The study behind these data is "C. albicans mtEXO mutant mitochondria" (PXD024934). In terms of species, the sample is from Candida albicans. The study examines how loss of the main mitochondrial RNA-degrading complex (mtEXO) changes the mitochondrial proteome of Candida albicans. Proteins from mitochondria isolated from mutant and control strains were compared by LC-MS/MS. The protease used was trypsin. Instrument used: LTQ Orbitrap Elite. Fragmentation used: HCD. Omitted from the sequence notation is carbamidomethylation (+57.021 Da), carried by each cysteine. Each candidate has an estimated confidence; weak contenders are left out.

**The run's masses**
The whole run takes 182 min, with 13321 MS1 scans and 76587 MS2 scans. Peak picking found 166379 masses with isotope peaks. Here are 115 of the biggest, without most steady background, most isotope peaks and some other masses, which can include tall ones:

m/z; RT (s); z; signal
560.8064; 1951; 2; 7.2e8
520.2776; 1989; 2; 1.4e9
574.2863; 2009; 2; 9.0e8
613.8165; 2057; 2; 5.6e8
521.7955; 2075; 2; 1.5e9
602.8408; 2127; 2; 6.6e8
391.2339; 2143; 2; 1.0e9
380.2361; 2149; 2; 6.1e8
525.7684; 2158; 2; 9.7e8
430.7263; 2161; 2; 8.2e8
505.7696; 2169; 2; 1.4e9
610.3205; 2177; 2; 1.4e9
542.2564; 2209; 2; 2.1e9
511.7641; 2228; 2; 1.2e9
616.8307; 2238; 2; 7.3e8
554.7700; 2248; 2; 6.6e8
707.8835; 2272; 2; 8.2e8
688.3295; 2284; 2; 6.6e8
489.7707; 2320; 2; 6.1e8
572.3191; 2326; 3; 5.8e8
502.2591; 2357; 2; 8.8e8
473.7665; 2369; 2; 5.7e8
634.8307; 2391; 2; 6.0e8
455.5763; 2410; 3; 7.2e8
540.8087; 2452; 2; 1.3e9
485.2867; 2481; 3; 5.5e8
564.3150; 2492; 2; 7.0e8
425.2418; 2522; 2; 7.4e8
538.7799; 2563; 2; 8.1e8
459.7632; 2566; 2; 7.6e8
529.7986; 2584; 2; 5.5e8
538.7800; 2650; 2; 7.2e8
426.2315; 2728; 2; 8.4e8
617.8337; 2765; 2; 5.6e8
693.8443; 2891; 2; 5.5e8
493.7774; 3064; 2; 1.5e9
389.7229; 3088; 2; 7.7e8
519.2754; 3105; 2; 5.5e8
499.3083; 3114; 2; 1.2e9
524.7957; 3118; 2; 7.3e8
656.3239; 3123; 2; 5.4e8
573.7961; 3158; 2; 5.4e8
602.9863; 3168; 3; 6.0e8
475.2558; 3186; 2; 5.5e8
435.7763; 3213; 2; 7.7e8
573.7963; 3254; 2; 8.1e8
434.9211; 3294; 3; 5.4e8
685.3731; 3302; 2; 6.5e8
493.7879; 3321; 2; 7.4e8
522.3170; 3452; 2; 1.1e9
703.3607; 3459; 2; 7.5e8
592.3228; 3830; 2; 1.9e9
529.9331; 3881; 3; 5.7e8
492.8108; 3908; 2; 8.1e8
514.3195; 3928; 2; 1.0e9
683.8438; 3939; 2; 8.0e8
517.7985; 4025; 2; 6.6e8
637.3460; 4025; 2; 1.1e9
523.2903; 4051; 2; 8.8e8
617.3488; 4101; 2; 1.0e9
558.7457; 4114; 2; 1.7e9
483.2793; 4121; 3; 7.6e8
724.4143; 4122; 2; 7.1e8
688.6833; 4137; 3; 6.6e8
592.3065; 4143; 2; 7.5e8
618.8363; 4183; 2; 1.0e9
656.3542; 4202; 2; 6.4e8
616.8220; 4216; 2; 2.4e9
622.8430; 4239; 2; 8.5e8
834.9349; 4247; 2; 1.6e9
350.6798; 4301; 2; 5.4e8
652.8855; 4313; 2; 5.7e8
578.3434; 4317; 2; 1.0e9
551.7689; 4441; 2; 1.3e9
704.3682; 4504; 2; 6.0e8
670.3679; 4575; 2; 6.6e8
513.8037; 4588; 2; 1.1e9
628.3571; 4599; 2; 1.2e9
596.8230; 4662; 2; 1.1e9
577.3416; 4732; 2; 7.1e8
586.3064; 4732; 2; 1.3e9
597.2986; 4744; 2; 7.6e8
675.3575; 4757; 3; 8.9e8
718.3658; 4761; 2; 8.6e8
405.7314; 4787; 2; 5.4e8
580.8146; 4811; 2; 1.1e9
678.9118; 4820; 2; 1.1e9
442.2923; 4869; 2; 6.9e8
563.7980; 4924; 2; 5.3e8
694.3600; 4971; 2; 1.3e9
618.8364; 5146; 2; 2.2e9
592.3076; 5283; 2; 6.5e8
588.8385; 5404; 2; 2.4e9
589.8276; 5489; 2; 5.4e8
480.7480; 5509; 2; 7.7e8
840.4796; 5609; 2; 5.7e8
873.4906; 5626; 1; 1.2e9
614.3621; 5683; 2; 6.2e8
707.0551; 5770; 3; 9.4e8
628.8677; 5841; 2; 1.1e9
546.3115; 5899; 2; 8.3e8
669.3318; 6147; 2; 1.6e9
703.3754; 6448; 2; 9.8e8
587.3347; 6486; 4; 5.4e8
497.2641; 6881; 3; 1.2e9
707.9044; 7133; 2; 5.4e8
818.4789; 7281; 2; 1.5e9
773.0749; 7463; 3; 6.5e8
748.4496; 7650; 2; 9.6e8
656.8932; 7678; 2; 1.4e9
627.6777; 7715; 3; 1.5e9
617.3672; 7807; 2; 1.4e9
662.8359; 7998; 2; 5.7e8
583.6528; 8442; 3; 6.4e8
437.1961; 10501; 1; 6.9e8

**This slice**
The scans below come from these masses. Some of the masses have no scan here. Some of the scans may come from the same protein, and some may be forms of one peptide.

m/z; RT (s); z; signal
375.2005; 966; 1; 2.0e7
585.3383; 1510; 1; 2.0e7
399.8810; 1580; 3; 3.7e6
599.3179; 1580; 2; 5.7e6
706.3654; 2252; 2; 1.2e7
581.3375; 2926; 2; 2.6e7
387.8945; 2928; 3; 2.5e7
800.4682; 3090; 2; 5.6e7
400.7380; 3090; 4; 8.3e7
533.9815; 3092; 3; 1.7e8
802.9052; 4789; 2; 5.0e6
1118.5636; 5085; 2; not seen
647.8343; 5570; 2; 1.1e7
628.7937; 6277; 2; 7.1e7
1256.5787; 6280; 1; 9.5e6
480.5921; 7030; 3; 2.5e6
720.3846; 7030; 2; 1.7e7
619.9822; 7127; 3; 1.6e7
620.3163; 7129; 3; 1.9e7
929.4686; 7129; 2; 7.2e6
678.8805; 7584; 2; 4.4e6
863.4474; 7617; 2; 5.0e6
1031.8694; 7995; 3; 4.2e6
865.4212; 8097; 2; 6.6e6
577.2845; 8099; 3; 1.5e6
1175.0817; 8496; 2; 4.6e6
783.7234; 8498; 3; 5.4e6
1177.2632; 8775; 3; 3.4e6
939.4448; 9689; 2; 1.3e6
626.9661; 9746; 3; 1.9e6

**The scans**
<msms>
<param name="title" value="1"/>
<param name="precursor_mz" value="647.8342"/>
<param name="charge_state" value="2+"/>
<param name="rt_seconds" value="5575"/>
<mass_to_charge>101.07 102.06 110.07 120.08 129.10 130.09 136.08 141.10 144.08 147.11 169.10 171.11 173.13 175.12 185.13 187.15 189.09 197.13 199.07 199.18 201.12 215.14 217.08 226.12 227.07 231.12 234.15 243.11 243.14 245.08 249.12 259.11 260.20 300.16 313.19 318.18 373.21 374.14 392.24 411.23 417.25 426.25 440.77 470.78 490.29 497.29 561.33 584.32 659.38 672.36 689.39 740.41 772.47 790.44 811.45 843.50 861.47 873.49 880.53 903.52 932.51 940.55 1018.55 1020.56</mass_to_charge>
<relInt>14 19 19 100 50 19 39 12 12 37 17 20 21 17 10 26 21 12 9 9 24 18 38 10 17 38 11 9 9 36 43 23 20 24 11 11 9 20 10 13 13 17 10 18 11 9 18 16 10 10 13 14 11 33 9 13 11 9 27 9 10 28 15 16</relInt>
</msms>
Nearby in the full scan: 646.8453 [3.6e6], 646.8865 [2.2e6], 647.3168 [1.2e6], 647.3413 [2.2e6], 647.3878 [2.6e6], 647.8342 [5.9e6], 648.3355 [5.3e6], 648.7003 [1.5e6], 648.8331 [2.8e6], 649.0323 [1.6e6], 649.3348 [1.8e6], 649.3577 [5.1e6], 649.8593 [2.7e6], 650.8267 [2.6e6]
Assignment: EFDLTQATELK
Assignment confidence: 0.99
Source protein: V-type proton ATPase subunit C (VMA5, Q5A2U9)
Fragment ions: 147.11 y1; 260.20 y2; 490.29 y4; 561.33 y5; 689.39 y6; 790.44 y7; 903.52 y8; 1018.55 y9; 129.10 y1-H2O; 130.09 y1-NH3; 672.36 y6-NH3; 259.11 b2-H2O; 374.14 b3-H2O; 102.06 a1; 249.12 a2; 101.07 imm. Q; 120.08 imm. F

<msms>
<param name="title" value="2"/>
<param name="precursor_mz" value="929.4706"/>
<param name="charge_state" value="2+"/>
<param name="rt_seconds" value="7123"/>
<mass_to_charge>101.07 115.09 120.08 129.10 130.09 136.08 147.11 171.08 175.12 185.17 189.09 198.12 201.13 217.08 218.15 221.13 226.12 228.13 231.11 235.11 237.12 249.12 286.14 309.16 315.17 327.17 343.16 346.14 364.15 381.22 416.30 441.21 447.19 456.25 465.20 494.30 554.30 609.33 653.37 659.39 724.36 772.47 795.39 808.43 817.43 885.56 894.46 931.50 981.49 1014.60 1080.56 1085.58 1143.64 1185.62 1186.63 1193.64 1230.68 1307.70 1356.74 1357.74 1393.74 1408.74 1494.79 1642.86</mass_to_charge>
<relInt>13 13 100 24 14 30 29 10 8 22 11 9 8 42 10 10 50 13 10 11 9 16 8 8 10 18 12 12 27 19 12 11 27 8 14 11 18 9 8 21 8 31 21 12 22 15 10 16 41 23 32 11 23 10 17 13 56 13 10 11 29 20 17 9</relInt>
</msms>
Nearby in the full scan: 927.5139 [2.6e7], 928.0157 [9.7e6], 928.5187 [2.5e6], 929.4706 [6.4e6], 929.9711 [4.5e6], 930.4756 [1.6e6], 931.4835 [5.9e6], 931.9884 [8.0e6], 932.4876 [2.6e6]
Assignment: TDFTYSEEILNELRK
Assignment confidence: 0.99
Source protein: V-type proton ATPase subunit C (VMA5, Q5A2U9)
Fragment ions: 147.11 y1; 416.30 y3; 659.39 y5; 772.47 y6; 885.56 y7; 1014.60 y8; 1143.64 y9; 1230.68 y10; 1393.74 y11; 1494.79 y12; 217.08 b2; 364.15 b3; 465.20 b4; 129.10 y1-H2O; 130.09 y1-NH3; 346.14 b3-H2O; 447.19 b4-H2O; 189.09 a2; 221.13 int FT-CO; 228.13 int LN; 231.11 int FT-H2O; 249.12 int FT; 120.08 imm. F; 136.08 imm. Y

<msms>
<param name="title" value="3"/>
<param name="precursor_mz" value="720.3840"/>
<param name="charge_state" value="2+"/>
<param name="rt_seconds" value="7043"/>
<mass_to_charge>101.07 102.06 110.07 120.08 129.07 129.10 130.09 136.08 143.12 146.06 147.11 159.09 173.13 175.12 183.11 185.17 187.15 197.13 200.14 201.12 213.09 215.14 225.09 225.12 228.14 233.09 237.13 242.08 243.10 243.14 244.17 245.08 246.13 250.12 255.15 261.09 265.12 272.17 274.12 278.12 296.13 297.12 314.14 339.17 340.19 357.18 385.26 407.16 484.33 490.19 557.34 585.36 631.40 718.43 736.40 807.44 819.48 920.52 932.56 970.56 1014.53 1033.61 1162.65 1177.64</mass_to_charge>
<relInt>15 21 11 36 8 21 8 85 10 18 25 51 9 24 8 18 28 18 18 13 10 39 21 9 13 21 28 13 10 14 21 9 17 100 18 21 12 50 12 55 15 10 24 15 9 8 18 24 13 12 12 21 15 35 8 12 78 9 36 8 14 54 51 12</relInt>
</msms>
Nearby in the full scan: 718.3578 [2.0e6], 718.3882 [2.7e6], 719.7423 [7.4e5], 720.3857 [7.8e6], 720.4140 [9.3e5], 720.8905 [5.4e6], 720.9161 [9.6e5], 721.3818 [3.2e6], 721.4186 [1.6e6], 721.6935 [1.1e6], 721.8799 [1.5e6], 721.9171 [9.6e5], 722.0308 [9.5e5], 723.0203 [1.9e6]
Assignment: NYETLTSFVIPR
Assignment confidence: 0.99
Source protein: V-type proton ATPase subunit C (VMA5, Q5A2U9)
Fragment ions: 175.12 y1; 272.17 y2; 385.26 y3; 484.33 y4; 631.40 y5; 718.43 y6; 819.48 y7; 932.56 y8; 1033.61 y9; 1162.65 y10; 278.12 b2; 407.16 b3; 255.15 y2-NH3; 261.09 b2-NH3; 490.19 b4-H2O; 250.12 a2; 187.15 int TL-CO; 197.13 int TL-H2O; 215.14 int TL; 102.06 imm. E; 120.08 imm. F; 136.08 imm. Y

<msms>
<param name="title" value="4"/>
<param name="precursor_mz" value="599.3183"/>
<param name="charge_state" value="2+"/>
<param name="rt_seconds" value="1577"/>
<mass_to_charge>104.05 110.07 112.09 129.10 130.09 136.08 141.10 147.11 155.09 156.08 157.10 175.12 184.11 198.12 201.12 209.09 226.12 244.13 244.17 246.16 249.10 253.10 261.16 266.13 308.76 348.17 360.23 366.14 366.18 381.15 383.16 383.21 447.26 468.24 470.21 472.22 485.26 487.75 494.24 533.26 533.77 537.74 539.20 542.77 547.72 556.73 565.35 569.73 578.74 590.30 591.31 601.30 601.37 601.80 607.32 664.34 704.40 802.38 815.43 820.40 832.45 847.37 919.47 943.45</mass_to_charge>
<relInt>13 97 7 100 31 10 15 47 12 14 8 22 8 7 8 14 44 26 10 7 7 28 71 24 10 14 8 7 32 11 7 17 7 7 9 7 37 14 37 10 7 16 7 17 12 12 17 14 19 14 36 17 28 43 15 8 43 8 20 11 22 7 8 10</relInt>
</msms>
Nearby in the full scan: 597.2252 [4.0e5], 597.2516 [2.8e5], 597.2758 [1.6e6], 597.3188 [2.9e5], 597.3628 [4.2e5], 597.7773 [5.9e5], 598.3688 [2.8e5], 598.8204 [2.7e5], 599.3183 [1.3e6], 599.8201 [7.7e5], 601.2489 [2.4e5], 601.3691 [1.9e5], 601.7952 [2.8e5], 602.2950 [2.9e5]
Assignment: IDHQLGSSVNK
Assignment confidence: 0.99
Source protein: V-type proton ATPase subunit C (VMA5, Q5A2U9)
Fragment ions: 147.11 y1; 261.16 y2; 360.23 y3; 447.26 y4; 591.31 y6; 704.40 y7; 832.45 y8; 485.26 y9++; 542.77 y10++; 366.18 b3; 494.24 b4; 607.32 b5; 664.34 b6; 129.10 y1-H2O; 130.09 y1-NH3; 244.13 y2-NH3; 815.43 y8-NH3; 533.77 y10-H2O++; 348.17 b3-H2O; 590.30 b5-NH3; 820.40 b8-H2O; 919.47 b9-H2O; 201.12 a2; 253.10 int DH; 266.13 int HQ; 381.15 int DHQ; 110.07 imm. H

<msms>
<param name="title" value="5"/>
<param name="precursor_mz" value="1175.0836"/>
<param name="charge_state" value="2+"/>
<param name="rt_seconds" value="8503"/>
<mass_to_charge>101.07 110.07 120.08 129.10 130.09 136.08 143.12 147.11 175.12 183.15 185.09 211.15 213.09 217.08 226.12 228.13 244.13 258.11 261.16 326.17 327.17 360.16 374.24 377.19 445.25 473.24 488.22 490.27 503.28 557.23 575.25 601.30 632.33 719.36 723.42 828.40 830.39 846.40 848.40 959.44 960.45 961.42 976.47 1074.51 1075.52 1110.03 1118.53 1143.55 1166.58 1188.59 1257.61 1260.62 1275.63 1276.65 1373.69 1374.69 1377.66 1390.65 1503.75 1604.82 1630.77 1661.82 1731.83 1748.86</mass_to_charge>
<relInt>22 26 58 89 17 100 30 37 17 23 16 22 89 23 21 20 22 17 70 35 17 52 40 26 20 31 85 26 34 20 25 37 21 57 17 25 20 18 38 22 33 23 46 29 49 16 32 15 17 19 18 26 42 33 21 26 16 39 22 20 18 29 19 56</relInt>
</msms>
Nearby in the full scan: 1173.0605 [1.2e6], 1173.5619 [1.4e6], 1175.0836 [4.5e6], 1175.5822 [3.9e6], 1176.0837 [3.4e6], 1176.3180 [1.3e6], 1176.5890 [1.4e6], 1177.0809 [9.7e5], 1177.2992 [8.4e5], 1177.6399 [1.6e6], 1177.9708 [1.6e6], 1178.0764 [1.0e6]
Assignment: IPDFQSGTLDSLVQESEELNK
Assignment confidence: 0.99
Source protein: V-type proton ATPase subunit C (VMA5, Q5A2U9)
Fragment ions: 147.11 y1; 261.16 y2; 374.24 y3; 503.28 y4; 632.33 y5; 719.36 y6; 848.40 y7; 976.47 y8; 1075.52 y9; 1188.59 y10; 1275.63 y11; 1390.65 y12; 1503.75 y13; 1604.82 y14; 1661.82 y15; 1748.86 y16; 1118.53 y20++; 211.15 b2; 326.17 b3; 473.24 b4; 601.30 b5; 846.40 b8; 1074.51 b10; 1373.69 b13; 1630.77 b15; 129.10 y1-H2O; 130.09 y1-NH3; 244.13 y2-NH3; 830.39 y7-H2O; 959.44 y8-NH3; 1731.83 y16-NH3; 1110.03 y20-NH3++; 828.40 b8-H2O; 1143.55 b11-H2O; 1257.61 b12-NH3; 183.15 a2; 1166.58 precursor-NH3++; 185.09 int PD-CO; 213.09 int PD; 217.08 int ES; 228.13 int VQ; 258.11 int QE; 360.16 int PDF; 488.22 int PDFQ; 575.25 int PDFQS; 101.07 imm. Q; 120.08 imm. F; 1374.69 b13 M+1

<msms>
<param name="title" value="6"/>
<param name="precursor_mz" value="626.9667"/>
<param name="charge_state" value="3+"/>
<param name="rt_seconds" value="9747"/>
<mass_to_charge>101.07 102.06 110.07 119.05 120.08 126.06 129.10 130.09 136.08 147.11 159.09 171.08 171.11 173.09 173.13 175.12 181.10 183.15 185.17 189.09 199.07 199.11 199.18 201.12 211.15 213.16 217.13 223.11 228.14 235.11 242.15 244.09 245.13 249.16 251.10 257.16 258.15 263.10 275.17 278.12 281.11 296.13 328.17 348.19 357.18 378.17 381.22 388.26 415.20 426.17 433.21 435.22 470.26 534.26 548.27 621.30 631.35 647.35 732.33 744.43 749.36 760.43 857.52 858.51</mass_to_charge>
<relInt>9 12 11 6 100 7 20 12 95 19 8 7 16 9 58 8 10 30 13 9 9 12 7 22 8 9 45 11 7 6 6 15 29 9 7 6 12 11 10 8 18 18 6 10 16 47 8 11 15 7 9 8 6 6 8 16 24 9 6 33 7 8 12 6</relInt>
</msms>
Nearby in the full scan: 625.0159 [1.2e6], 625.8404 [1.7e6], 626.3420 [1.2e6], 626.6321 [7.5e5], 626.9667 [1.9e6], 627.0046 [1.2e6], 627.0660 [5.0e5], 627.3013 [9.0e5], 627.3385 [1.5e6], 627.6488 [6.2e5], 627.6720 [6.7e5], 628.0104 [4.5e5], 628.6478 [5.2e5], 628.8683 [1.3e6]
Assignment: SIFDYIENFQWNSSK picked at isotope +1
Assignment confidence: 0.90
Source protein: V-type proton ATPase subunit C (VMA5, Q5A2U9)
Fragment ions: 147.11 y1; 435.22 y4; 621.30 y5; 749.36 y6; 201.12 b2; 348.19 b3; 129.10 y1-H2O; 130.09 y1-NH3; 732.33 y6-NH3; 173.13 a2; 357.18 int IEN; 426.17 int FDY; 101.07 imm. Q; 102.06 imm. E; 120.08 imm. F; 136.08 imm. Y; 159.09 imm. W

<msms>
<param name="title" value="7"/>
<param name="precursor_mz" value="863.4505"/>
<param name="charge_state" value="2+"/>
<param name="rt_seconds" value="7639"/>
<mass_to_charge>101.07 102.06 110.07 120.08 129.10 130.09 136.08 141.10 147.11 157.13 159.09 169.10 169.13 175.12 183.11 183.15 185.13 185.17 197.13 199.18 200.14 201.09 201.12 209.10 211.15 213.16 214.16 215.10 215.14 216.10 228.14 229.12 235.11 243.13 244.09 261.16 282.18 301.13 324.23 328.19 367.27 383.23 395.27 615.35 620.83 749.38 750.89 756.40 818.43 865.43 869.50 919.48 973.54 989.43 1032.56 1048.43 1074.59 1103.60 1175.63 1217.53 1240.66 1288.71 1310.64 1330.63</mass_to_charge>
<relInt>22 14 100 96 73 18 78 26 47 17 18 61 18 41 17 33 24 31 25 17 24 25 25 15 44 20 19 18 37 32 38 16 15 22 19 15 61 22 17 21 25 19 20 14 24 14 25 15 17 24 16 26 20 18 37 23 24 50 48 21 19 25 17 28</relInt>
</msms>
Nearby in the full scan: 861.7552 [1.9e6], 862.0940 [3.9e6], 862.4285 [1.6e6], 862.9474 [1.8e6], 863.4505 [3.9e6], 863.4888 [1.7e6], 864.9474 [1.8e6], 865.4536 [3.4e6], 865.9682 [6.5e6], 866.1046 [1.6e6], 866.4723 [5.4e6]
Assignment: unassigned

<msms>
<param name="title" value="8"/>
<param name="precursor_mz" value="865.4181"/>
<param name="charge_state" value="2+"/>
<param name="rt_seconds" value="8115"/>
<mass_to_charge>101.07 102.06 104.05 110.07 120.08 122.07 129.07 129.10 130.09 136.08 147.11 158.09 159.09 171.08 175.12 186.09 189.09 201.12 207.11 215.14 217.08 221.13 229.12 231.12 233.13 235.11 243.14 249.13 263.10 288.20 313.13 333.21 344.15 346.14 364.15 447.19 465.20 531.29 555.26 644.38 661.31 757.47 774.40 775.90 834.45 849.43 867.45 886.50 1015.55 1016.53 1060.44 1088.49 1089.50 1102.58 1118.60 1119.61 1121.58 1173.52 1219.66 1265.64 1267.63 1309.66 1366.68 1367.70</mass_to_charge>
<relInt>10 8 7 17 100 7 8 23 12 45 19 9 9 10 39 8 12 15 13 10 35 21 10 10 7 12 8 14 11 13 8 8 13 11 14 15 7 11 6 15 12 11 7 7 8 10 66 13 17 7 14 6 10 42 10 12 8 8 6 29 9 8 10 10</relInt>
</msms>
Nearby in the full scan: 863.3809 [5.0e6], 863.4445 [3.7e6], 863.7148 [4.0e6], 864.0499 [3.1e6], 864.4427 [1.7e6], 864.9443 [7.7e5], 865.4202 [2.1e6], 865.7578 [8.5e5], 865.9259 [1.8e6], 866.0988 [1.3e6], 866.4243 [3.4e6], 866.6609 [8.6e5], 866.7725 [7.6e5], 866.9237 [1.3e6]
Against scan 2, the neutral mass is about 128.11 Da lighter. Recurring here: scan 2's b2, b3 and b4. Moved by the same mass: scan 2's y5 to 531.29 (y4 here), y6 to 644.38 (y5 here), y7 to 757.47 (y6 here), y8 to 886.50 (y7 here), y9 to 1015.55 (y8 here).
Assignment: TDFTYSEEILNELR
Assignment confidence: 0.99
Source protein: V-type proton ATPase subunit C (VMA5, Q5A2U9)
Fragment ions: 175.12 y1; 288.20 y2; 531.29 y4; 644.38 y5; 757.47 y6; 886.50 y7; 1015.55 y8; 1102.58 y9; 1265.64 y10; 1366.68 y11; 217.08 b2; 364.15 b3; 465.20 b4; 158.09 y1-NH3; 346.14 b3-H2O; 447.19 b4-H2O; 189.09 a2; 215.14 int EI-CO; 221.13 int FT-CO; 231.12 int FT-H2O; 235.11 int DF-CO; 243.14 int EI; 249.13 int FT; 263.10 int DF; 102.06 imm. E; 120.08 imm. F; 136.08 imm. Y

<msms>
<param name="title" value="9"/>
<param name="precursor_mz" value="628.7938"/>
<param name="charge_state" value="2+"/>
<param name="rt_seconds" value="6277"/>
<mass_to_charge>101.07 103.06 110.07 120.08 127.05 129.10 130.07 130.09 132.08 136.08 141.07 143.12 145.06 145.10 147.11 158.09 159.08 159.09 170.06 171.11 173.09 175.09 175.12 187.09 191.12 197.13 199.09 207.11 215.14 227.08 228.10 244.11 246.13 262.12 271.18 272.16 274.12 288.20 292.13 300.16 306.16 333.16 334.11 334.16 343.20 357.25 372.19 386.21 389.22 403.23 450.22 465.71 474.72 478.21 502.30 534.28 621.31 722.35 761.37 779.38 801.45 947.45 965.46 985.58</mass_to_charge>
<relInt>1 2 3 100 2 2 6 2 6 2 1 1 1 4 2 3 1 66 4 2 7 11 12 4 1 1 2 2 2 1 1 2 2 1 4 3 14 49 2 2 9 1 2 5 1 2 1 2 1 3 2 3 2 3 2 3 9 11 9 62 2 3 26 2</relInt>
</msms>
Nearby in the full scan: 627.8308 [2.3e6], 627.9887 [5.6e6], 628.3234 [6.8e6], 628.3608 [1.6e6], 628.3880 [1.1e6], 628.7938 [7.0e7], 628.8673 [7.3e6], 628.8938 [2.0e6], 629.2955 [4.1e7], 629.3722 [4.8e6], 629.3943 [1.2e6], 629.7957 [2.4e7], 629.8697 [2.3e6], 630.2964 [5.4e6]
Assignment: GSFWGTSMDLR
Assignment confidence: 0.99
Source protein: Adh5p (ADH5, A0A1D8PS45)
Fragment ions: 175.12 y1; 288.20 y2; 403.23 y3; 534.28 y4; 621.31 y5; 722.35 y6; 779.38 y7; 965.46 y8; 145.06 b2; 292.13 b3; 478.21 b4; 158.09 y1-NH3; 271.18 y2-NH3; 386.21 y3-NH3; 761.37 y7-H2O; 947.45 y8-H2O; 474.72 y8-NH3++; 127.05 b2-H2O; 274.12 b3-H2O; 450.22 a4; 244.11 int WG; 306.16 int FW-CO; 334.11 int SMD; 334.16 int FW; 120.08 imm. F; 159.09 imm. W

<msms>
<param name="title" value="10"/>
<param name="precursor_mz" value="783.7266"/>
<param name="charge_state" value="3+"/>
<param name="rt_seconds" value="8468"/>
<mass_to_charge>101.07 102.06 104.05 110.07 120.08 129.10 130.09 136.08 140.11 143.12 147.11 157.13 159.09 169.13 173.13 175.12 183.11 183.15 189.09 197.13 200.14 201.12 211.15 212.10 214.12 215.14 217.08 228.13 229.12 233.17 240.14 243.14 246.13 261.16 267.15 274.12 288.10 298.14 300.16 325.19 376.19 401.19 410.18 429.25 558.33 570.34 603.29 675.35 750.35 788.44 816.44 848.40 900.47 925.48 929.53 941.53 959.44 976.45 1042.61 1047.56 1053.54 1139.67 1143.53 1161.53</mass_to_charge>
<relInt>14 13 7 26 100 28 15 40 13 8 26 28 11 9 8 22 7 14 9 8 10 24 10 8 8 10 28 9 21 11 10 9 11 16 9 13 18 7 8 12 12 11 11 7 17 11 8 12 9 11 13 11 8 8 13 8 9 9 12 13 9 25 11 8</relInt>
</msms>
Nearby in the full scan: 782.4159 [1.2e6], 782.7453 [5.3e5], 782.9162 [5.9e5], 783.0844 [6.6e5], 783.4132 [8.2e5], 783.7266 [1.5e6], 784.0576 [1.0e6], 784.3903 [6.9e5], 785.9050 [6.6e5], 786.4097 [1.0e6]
The same neutral mass as scan 5, at another charge. The peaks in common include that scan's b2, y1, y2 and y7.
Assignment: IPDFQSGTLDSLVQESEELNK
Assignment confidence: 0.90
Source protein: V-type proton ATPase subunit C (VMA5, Q5A2U9)
Fragment ions: 147.11 y1; 261.16 y2; 848.40 y7; 976.45 y8; 211.15 b2; 1161.53 b11; 129.10 y1-H2O; 130.09 y1-NH3; 243.14 y4-H2O++; 959.44 y8-NH3; 1143.53 b11-H2O; 183.15 a2; 101.07 imm. Q; 102.06 imm. E; 120.08 imm. F

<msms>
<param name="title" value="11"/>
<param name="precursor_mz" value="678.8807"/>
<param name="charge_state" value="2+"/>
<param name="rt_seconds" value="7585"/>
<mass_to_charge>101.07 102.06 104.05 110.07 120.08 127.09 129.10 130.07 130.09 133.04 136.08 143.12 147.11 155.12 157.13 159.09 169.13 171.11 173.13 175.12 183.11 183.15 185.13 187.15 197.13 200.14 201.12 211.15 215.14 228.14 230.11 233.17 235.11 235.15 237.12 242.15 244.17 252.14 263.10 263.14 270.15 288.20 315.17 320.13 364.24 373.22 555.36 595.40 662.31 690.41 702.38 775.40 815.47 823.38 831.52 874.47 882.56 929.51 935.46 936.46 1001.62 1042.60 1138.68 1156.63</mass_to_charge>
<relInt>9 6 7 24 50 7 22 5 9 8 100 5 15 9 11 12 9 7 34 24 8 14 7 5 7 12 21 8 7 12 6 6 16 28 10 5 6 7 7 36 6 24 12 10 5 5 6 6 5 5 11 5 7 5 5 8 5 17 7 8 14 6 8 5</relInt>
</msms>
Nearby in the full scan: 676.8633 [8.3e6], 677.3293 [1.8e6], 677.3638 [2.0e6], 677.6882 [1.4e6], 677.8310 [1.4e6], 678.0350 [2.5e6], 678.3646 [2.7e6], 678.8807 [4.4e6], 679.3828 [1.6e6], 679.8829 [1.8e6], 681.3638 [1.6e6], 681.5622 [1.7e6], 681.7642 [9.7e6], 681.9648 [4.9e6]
Assignment: SLNINLADLDLR
Assignment confidence: 0.99
Source protein: Adh5p (ADH5, A0A1D8PS45)
Fragment ions: 175.12 y1; 288.20 y2; 702.38 y6; 815.47 y7; 929.51 y8; 1042.60 y9; 1156.63 y10; 201.12 b2; 315.17 b3; 183.11 b2-H2O; 173.13 a2

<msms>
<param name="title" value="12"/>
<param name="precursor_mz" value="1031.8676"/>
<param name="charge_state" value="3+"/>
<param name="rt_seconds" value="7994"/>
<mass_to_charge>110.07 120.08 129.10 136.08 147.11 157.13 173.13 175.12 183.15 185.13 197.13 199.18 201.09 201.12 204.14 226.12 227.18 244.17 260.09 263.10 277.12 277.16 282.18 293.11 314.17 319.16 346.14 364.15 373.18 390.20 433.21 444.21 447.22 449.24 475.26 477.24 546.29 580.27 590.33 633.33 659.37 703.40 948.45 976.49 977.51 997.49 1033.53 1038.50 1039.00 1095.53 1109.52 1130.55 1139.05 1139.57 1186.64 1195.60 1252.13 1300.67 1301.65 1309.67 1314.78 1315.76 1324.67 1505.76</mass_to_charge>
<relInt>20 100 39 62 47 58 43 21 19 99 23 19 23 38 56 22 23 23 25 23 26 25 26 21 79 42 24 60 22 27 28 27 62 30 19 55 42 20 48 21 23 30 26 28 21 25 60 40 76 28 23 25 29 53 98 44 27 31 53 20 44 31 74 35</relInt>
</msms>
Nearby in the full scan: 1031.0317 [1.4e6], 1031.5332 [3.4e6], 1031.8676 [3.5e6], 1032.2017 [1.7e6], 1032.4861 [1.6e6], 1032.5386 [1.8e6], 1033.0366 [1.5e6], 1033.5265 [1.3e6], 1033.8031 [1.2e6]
Assignment: IAEYLILSLPQSTHAHEWLEQSLNN[+0.9840]GK picked at isotope +1
Assignment confidence: 0.85
Source protein: V-type proton ATPase subunit C (VMA5, Q5A2U9)
Fragment ions: 147.11 y1; 204.14 y2; 319.16 y3; 433.21 y4; 546.29 y5; 633.33 y6; 1039.00 y18++; 1095.53 y19++; 1139.05 y20++; 1195.60 y21++; 1252.13 y22++; 185.13 b2; 314.17 b3; 477.24 b4; 590.33 b5; 703.40 b6; 129.10 y1-H2O; 1130.55 y20-NH3++; 157.13 a2; 449.24 a4; 346.14 int AEY-H2O; 364.15 int AEY; 110.07 imm. H; 136.08 imm. Y

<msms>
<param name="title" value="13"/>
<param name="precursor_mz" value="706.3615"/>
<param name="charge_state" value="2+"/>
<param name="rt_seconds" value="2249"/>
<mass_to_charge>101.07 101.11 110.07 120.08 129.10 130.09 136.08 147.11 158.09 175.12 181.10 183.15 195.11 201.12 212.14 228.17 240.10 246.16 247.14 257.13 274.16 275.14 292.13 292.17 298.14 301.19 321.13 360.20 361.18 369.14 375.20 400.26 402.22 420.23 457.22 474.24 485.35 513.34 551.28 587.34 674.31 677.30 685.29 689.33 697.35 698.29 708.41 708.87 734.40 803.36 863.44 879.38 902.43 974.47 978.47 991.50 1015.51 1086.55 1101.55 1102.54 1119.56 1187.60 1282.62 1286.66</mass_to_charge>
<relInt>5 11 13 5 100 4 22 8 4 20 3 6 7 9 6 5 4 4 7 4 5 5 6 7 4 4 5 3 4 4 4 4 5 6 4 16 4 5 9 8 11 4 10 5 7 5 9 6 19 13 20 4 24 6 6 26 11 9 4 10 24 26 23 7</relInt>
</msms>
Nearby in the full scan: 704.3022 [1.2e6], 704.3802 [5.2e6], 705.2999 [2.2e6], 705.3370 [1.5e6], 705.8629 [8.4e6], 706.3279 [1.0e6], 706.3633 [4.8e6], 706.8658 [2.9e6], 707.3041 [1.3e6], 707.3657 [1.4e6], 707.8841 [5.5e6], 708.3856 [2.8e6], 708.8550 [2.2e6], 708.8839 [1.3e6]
Assignment: KYQQEFINNAR picked at isotope +1
Assignment confidence: 0.99
Source protein: V-type proton ATPase subunit C (VMA5, Q5A2U9)
Fragment ions: 175.12 y1; 246.16 y2; 360.20 y3; 474.24 y4; 734.40 y6; 863.44 y7; 991.50 y8; 1119.56 y9; 1282.62 y10; 292.17 b2; 420.23 b3; 158.09 y1-NH3; 457.22 y4-NH3; 974.47 y8-NH3; 1101.55 y9-H2O; 1102.54 y9-NH3; 551.28 y9-H2O++; 274.16 b2-H2O; 275.14 b2-NH3; 402.22 b3-H2O; 101.11 a1; 697.35 precursor-NH3++; 257.13 int QQ; 292.13 int YQ; 375.20 int FIN; 101.07 imm. Q; 120.08 imm. F; 136.08 imm. Y

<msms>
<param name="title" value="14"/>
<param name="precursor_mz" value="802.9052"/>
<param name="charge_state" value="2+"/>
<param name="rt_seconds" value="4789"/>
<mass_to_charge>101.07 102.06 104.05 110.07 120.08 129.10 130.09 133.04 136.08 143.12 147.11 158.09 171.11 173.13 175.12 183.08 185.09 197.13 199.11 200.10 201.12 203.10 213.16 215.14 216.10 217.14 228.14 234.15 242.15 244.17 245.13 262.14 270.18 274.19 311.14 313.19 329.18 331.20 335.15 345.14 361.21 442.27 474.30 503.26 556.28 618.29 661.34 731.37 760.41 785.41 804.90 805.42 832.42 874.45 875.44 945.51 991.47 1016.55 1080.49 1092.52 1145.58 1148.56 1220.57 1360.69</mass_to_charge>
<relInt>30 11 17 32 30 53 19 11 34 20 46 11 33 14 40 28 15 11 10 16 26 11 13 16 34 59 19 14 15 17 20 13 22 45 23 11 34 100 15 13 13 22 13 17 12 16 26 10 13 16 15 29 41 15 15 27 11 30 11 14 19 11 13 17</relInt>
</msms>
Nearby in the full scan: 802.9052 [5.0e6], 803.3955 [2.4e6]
Assignment: MISQEAITLDNDVR
Assignment confidence: 0.99
Source protein: V-type proton ATPase subunit C (VMA5, Q5A2U9)
Fragment ions: 175.12 y1; 274.19 y2; 503.26 y4; 618.29 y5; 731.37 y6; 832.42 y7; 945.51 y8; 1016.55 y9; 1145.58 y10; 1360.69 y12; 245.13 b2; 874.45 b8; 158.09 y1-NH3; 217.14 a2; 329.18 int ISQ; 345.14 int SQE; 101.07 imm. Q; 102.06 imm. E; 104.05 imm. M
Further peaks fit a co-eluting peptide: GALGGTCLNVGCIPSK, charge 2, m/z 802.40; its peaks: 147.11 y1; 234.15 y2; 242.15 b3; 331.20 y3; 661.34 y6; 760.41 y7

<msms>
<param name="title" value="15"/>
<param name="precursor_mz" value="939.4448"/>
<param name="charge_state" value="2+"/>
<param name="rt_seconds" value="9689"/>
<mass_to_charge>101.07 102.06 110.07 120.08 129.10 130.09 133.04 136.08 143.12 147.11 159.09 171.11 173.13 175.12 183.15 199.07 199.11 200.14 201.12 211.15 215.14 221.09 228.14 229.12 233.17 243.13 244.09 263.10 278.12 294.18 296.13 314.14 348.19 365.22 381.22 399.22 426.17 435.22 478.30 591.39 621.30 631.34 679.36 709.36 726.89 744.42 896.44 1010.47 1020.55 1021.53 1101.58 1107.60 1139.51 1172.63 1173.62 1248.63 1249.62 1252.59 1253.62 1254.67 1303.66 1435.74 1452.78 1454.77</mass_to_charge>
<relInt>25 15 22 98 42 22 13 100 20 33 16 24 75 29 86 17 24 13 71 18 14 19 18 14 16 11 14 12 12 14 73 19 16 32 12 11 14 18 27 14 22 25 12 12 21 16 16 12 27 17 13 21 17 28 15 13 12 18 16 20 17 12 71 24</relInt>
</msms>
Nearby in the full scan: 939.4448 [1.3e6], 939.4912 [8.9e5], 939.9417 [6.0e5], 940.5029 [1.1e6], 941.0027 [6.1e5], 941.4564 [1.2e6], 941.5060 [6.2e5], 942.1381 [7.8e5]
Assignment: SIFDYIENFQWNSSK
Assignment confidence: 0.99
Source protein: V-type proton ATPase subunit C (VMA5, Q5A2U9)
Fragment ions: 147.11 y1; 435.22 y4; 621.30 y5; 896.44 y7; 1010.47 y8; 1139.51 y9; 1252.59 y10; 201.12 b2; 348.19 b3; 129.10 y1-H2O; 130.09 y1-NH3; 173.13 a2; 426.17 int FDY; 101.07 imm. Q; 102.06 imm. E; 120.08 imm. F; 136.08 imm. Y; 159.09 imm. W

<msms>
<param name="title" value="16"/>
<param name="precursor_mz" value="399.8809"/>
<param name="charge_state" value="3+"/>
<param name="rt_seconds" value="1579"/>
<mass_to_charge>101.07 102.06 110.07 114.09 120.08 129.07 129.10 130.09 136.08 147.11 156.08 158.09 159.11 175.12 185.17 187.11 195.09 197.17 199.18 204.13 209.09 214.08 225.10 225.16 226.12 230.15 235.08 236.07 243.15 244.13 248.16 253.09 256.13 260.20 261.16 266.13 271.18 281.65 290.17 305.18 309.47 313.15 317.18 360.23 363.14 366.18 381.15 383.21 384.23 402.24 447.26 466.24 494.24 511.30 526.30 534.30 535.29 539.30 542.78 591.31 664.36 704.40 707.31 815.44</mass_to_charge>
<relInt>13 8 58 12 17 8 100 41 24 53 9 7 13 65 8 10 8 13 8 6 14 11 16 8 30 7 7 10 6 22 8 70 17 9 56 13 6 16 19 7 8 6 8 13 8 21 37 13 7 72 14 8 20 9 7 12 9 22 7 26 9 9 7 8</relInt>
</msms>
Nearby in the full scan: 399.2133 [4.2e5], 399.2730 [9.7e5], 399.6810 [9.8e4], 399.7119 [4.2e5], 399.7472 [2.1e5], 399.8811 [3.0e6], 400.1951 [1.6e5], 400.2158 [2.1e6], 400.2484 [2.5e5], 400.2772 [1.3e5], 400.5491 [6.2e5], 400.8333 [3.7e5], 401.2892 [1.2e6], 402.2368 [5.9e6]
The same neutral mass as scan 4, in a different charge state and at about the same time. Recurring here: that scan's b4, y1, y2, y3, y4, y6, y7 and y10++.
Assignment: IDHQLGSSVNK
Assignment confidence: 0.99
Source protein: V-type proton ATPase subunit C (VMA5, Q5A2U9)
Fragment ions: 147.11 y1; 261.16 y2; 360.23 y3; 447.26 y4; 591.31 y6; 704.40 y7; 542.78 y10++; 366.18 b3; 494.24 b4; 129.10 y1-H2O; 130.09 y1-NH3; 243.15 y2-H2O; 244.13 y2-NH3; 815.44 y8-NH3; 466.24 a4; 381.15 int DHQ; 101.07 imm. Q; 110.07 imm. H

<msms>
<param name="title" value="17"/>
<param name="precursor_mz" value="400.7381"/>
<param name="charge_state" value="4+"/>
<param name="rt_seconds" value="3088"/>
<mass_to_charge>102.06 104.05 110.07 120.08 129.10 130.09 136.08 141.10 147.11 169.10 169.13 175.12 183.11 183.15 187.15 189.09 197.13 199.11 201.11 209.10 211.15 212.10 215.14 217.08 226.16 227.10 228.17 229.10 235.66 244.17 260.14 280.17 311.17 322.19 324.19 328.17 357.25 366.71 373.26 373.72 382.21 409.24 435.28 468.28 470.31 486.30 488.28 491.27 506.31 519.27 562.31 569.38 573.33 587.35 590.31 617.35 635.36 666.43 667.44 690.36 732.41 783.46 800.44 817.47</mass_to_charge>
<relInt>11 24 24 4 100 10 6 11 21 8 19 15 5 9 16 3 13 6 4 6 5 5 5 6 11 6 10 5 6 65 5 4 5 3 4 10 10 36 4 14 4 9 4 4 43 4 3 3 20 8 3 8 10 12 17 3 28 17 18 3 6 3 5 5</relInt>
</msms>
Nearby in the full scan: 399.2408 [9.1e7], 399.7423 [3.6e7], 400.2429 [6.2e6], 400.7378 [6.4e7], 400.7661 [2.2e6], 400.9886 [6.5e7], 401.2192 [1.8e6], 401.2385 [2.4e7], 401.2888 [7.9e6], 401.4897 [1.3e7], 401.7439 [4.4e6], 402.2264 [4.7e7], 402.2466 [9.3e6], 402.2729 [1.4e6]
Assignment: VKPNVAHAPLSELPK
Assignment confidence: 0.99
Source protein: Adh5p (ADH5, A0A1D8PS45)
Fragment ions: 147.11 y1; 244.17 y2; 357.25 y3; 486.30 y4; 573.33 y5; 783.46 y7; 228.17 b2; 373.72 b7++; 817.47 b8; 409.24 b8++; 129.10 y1-H2O; 130.09 y1-NH3; 226.16 y2-H2O; 468.28 y4-H2O; 211.15 b2-NH3; 800.44 b8-NH3; 311.17 int PNV; 382.21 int PNVA; 519.27 int PNVAH; 590.31 int PNVAHA; 102.06 imm. E; 110.07 imm. H
Further peaks fit a co-eluting peptide: MPVPVVR, charge 2, m/z 399.24; its peaks: 175.12 y1; 229.10 b2; 328.17 b3; 373.26 y3; 470.31 y4; 569.38 y5; 666.43 y6

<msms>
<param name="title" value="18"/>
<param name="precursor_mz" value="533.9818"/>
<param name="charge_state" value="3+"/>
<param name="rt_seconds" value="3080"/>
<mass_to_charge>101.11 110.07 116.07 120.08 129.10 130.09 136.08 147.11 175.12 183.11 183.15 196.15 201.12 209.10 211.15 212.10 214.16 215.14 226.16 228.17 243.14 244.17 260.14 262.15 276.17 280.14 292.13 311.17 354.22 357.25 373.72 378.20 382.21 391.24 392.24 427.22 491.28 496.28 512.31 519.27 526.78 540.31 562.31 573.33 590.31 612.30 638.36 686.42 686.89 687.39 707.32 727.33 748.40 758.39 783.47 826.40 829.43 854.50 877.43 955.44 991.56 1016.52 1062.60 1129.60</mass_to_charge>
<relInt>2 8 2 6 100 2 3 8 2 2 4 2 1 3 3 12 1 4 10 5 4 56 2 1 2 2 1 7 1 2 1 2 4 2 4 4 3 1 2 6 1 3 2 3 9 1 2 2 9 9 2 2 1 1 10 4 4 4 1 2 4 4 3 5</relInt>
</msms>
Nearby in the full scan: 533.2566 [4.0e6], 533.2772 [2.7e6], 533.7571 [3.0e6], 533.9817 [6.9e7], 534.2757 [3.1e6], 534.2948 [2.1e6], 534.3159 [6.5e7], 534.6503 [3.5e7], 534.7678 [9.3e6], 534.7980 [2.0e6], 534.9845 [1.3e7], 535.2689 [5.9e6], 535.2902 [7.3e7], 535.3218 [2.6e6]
The same neutral mass as scan 17, at another charge and at about the same time. Shared peaks include that scan's b2, b7++, y1, y2, y3, y5 and y7.
Assignment: VKPNVAHAPLSELPK
Assignment confidence: 0.99
Source protein: Adh5p (ADH5, A0A1D8PS45)
Fragment ions: 147.11 y1; 244.17 y2; 357.25 y3; 573.33 y5; 686.42 y6; 783.47 y7; 392.24 y7++; 854.50 y8; 991.56 y9; 496.28 y9++; 1062.60 y10; 638.36 y12++; 686.89 y13++; 228.17 b2; 373.72 b7++; 129.10 y1-H2O; 130.09 y1-NH3; 226.16 y2-H2O; 211.15 b2-NH3; 280.14 int AHA; 311.17 int PNV; 382.21 int PNVA; 427.22 int PLSE; 519.27 int PNVAH; 540.31 int PLSEL; 590.31 int PNVAHA; 101.11 imm. K; 110.07 imm. H; 687.39 y13++ M+1

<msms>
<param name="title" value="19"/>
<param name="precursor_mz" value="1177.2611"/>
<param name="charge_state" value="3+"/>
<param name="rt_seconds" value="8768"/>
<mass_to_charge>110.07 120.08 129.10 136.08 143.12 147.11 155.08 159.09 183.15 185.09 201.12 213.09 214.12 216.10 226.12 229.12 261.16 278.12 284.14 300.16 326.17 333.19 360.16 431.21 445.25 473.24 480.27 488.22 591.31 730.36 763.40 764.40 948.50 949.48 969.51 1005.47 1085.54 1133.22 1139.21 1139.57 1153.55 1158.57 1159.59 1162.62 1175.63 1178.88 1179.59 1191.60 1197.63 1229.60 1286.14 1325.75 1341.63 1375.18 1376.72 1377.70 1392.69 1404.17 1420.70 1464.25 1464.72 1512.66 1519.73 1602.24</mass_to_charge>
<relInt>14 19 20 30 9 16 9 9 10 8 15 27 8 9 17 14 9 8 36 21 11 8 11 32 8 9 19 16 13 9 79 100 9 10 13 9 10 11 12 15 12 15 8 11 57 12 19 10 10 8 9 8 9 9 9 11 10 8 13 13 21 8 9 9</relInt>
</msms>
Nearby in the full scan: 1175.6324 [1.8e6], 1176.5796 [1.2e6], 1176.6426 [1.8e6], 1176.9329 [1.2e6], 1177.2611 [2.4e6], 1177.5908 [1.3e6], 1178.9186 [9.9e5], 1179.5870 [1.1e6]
Assignment: IPDFQSGTLDSLVQESEELNKIDHQLGSSVNK picked at isotope +2
Assignment confidence: 0.85
Source protein: V-type proton ATPase subunit C (VMA5, Q5A2U9)
Fragment ions: 147.11 y1; 261.16 y2; 591.31 y6; 969.51 y9; 1197.63 y11; 949.48 y17++; 1420.70 y26++; 1464.25 y27++; 326.17 b3; 473.24 b4; 129.10 y1-H2O; 1519.73 y28-NH3++; 1404.17 b25-NH3++; 183.15 a2; 110.07 imm. H; 120.08 imm. F

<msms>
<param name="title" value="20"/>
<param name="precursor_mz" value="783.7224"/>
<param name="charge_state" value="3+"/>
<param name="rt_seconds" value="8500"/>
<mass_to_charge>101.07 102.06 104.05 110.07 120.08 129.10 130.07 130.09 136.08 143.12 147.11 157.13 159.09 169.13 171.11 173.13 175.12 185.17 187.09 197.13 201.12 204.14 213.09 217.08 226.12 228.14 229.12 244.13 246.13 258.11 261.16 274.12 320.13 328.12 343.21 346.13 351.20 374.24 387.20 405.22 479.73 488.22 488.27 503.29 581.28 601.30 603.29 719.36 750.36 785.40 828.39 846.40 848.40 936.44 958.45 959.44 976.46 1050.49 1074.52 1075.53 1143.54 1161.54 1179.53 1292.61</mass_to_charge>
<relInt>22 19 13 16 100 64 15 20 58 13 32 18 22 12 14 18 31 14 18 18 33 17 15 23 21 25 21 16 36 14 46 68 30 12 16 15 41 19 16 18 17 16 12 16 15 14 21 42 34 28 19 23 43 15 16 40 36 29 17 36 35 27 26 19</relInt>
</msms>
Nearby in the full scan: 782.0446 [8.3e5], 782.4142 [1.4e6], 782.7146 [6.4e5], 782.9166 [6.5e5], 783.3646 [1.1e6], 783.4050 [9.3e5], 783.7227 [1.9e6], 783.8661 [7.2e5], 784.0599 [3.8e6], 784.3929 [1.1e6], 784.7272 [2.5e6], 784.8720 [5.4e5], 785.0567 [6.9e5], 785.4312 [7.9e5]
Same neutral mass as scan 5, at another charge and at about the same time. Recurring here: scan 5's y1, y2, y3, y4, y6, y7, y8 and y9.
Assignment: IPDFQSGTLDSLVQESEELNK
Assignment confidence: 0.98
Source protein: V-type proton ATPase subunit C (VMA5, Q5A2U9)
Fragment ions: 147.11 y1; 261.16 y2; 374.24 y3; 503.29 y4; 719.36 y6; 848.40 y7; 976.46 y8; 1075.53 y9; 601.30 b5; 846.40 b8; 1074.52 b10; 1161.54 b11; 129.10 y1-H2O; 130.09 y1-NH3; 244.13 y2-NH3; 958.45 y8-H2O; 959.44 y8-NH3; 479.73 y8-H2O++; 828.39 b8-H2O; 1143.54 b11-H2O; 328.12 int ESE-H2O; 346.13 int ESE; 488.22 int PDFQ; 101.07 imm. Q; 102.06 imm. E; 120.08 imm. F

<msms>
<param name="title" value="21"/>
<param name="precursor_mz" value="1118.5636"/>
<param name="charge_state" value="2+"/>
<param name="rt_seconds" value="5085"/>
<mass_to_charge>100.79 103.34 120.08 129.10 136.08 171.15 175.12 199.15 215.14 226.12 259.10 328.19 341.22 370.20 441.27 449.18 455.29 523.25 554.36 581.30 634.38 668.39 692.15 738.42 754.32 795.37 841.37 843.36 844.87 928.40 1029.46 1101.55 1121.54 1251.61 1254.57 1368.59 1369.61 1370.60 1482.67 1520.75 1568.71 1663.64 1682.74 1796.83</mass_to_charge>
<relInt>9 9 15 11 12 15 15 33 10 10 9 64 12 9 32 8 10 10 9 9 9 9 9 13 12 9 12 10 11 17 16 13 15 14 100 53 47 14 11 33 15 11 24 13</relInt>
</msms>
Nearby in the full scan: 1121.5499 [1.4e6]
Assignment: VVEILNSINPQTSSGSSSSSSR
Assignment confidence: 0.99
Source protein: V-type proton ATPase subunit C (VMA5, Q5A2U9)
Fragment ions: 175.12 y1; 523.25 y5; 754.32 y8; 841.37 y9; 928.40 y10; 1029.46 y11; 1254.57 y13; 1368.59 y14; 1568.71 y16; 1682.74 y17; 199.15 b2; 328.19 b3; 441.27 b4; 554.36 b5; 668.39 b6; 738.42 b7-NH3; 171.15 a2; 226.12 int PQ; 341.22 int ILN; 455.29 int VEIL

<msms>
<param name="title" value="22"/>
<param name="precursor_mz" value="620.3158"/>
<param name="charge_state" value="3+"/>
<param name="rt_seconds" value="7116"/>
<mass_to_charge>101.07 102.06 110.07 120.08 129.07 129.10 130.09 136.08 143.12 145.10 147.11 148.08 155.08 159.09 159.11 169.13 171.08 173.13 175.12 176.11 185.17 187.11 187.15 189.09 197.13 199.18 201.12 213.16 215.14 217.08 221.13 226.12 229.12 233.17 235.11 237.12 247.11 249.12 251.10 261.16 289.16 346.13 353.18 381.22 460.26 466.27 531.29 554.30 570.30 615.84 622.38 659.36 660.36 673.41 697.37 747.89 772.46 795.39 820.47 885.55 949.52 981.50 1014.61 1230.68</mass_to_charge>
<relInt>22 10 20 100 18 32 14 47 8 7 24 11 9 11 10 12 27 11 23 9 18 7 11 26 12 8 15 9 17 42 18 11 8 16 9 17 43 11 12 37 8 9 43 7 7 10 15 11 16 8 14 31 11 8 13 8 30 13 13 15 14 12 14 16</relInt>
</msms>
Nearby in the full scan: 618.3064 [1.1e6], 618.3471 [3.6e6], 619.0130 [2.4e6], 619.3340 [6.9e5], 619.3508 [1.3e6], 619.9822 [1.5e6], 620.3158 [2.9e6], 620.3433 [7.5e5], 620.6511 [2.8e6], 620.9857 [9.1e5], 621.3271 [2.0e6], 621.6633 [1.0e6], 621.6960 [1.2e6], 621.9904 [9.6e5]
Assignment: TDFTYSEEILNELRK picked at isotope +1
Assignment confidence: 0.99
Source protein: V-type proton ATPase subunit C (VMA5, Q5A2U9)
Fragment ions: 147.11 y1; 772.46 y6; 885.55 y7; 1014.61 y8; 1230.68 y10; 615.84 y10++; 697.37 y11++; 747.89 y12++; 217.08 b2; 129.10 y1-H2O; 130.09 y1-NH3; 189.09 a2; 346.13 int SEE; 102.06 imm. E; 120.08 imm. F; 136.08 imm. Y

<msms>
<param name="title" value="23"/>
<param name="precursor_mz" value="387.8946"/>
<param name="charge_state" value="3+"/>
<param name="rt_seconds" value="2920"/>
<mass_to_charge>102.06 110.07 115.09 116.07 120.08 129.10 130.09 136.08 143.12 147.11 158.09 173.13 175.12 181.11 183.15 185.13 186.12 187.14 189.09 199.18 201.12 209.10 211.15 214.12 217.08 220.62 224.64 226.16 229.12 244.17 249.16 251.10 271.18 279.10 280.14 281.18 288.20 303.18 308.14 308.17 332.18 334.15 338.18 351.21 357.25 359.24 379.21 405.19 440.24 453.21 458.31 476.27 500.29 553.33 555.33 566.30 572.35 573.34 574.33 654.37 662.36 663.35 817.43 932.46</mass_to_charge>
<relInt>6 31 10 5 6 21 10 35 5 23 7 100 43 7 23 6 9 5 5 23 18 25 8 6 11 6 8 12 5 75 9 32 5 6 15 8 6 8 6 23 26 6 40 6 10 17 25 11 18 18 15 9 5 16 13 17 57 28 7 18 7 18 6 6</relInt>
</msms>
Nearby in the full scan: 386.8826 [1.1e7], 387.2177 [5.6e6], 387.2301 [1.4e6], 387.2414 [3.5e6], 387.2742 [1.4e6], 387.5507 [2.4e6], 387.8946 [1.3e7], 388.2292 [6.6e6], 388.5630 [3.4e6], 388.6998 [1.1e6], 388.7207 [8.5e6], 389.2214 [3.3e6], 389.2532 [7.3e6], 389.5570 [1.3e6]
Relative to scan 17, this peptide measures about 438.26 Da lighter. Recurring here: scan 17's y1, y2 and y3. Shifted by that mass: scan 17's b8 to 379.21 (b4 here).
Assignment: VAHAPLSELPK
Assignment confidence: 0.99
Source protein: Adh5p (ADH5, A0A1D8PS45)
Fragment ions: 147.11 y1; 244.17 y2; 357.25 y3; 308.17 b3; 379.21 b4; 476.27 b5; 129.10 y1-H2O; 130.09 y1-NH3; 226.16 y2-H2O; 143.12 a2; 351.21 a4; 102.06 imm. E; 110.07 imm. H

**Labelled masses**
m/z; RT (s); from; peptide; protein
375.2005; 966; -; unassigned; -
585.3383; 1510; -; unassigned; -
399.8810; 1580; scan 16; IDHQLGSSVNK; VMA5
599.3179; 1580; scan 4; IDHQLGSSVNK; VMA5
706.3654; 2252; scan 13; KYQQEFINNAR picked at isotope +1; VMA5
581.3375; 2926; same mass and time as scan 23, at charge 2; VAHAPLSELPK; ADH5
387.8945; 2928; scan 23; VAHAPLSELPK; ADH5
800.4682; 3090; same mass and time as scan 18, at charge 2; VKPNVAHAPLSELPK; ADH5
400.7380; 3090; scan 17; VKPNVAHAPLSELPK; ADH5
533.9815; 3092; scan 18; VKPNVAHAPLSELPK; ADH5
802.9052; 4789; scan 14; MISQEAITLDNDVR; VMA5
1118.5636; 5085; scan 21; VVEILNSINPQTSSGSSSSSSR; VMA5
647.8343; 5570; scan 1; EFDLTQATELK; VMA5
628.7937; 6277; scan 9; GSFWGTSMDLR; ADH5
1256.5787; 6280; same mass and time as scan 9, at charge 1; GSFWGTSMDLR; ADH5
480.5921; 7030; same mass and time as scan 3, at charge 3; NYETLTSFVIPR; VMA5
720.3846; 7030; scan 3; NYETLTSFVIPR; VMA5
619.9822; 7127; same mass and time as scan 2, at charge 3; TDFTYSEEILNELRK; VMA5
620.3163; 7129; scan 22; TDFTYSEEILNELRK picked at isotope +1; VMA5
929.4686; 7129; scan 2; TDFTYSEEILNELRK; VMA5
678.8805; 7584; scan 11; SLNINLADLDLR; ADH5
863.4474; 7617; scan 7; unassigned; -
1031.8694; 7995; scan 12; IAEYLILSLPQSTHAHEWLEQSLNN[+0.9840]GK picked at isotope +1; VMA5
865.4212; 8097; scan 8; TDFTYSEEILNELR; VMA5
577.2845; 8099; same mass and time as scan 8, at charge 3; TDFTYSEEILNELR; VMA5
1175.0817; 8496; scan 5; IPDFQSGTLDSLVQESEELNK; VMA5
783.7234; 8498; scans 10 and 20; IPDFQSGTLDSLVQESEELNK; VMA5
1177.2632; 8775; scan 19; IPDFQSGTLDSLVQESEELNKIDHQLGSSVNK picked at isotope +2; VMA5
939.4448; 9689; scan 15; SIFDYIENFQWNSSK; VMA5
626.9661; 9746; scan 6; SIFDYIENFQWNSSK picked at isotope +1; VMA5

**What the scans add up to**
- Scans 1, 2, 3, 4, 5, 6, 8, 10, 12, 13, 14, 15, 16, 19, 20, 21 and 22: 12 peptides of V-type proton ATPase subunit C (VMA5, Q5A2U9). These scans cover residues 9-35, 43-96, 102-116, 129-142, 205-216, 237-247 and 255-280 of its 388 residues.
- Scans 9, 11, 17, 18 and 23: 4 peptides of Adh5p (ADH5, A0A1D8PS45). These scans cover residues 266-277, 283-293 and 304-318 of its 336 residues.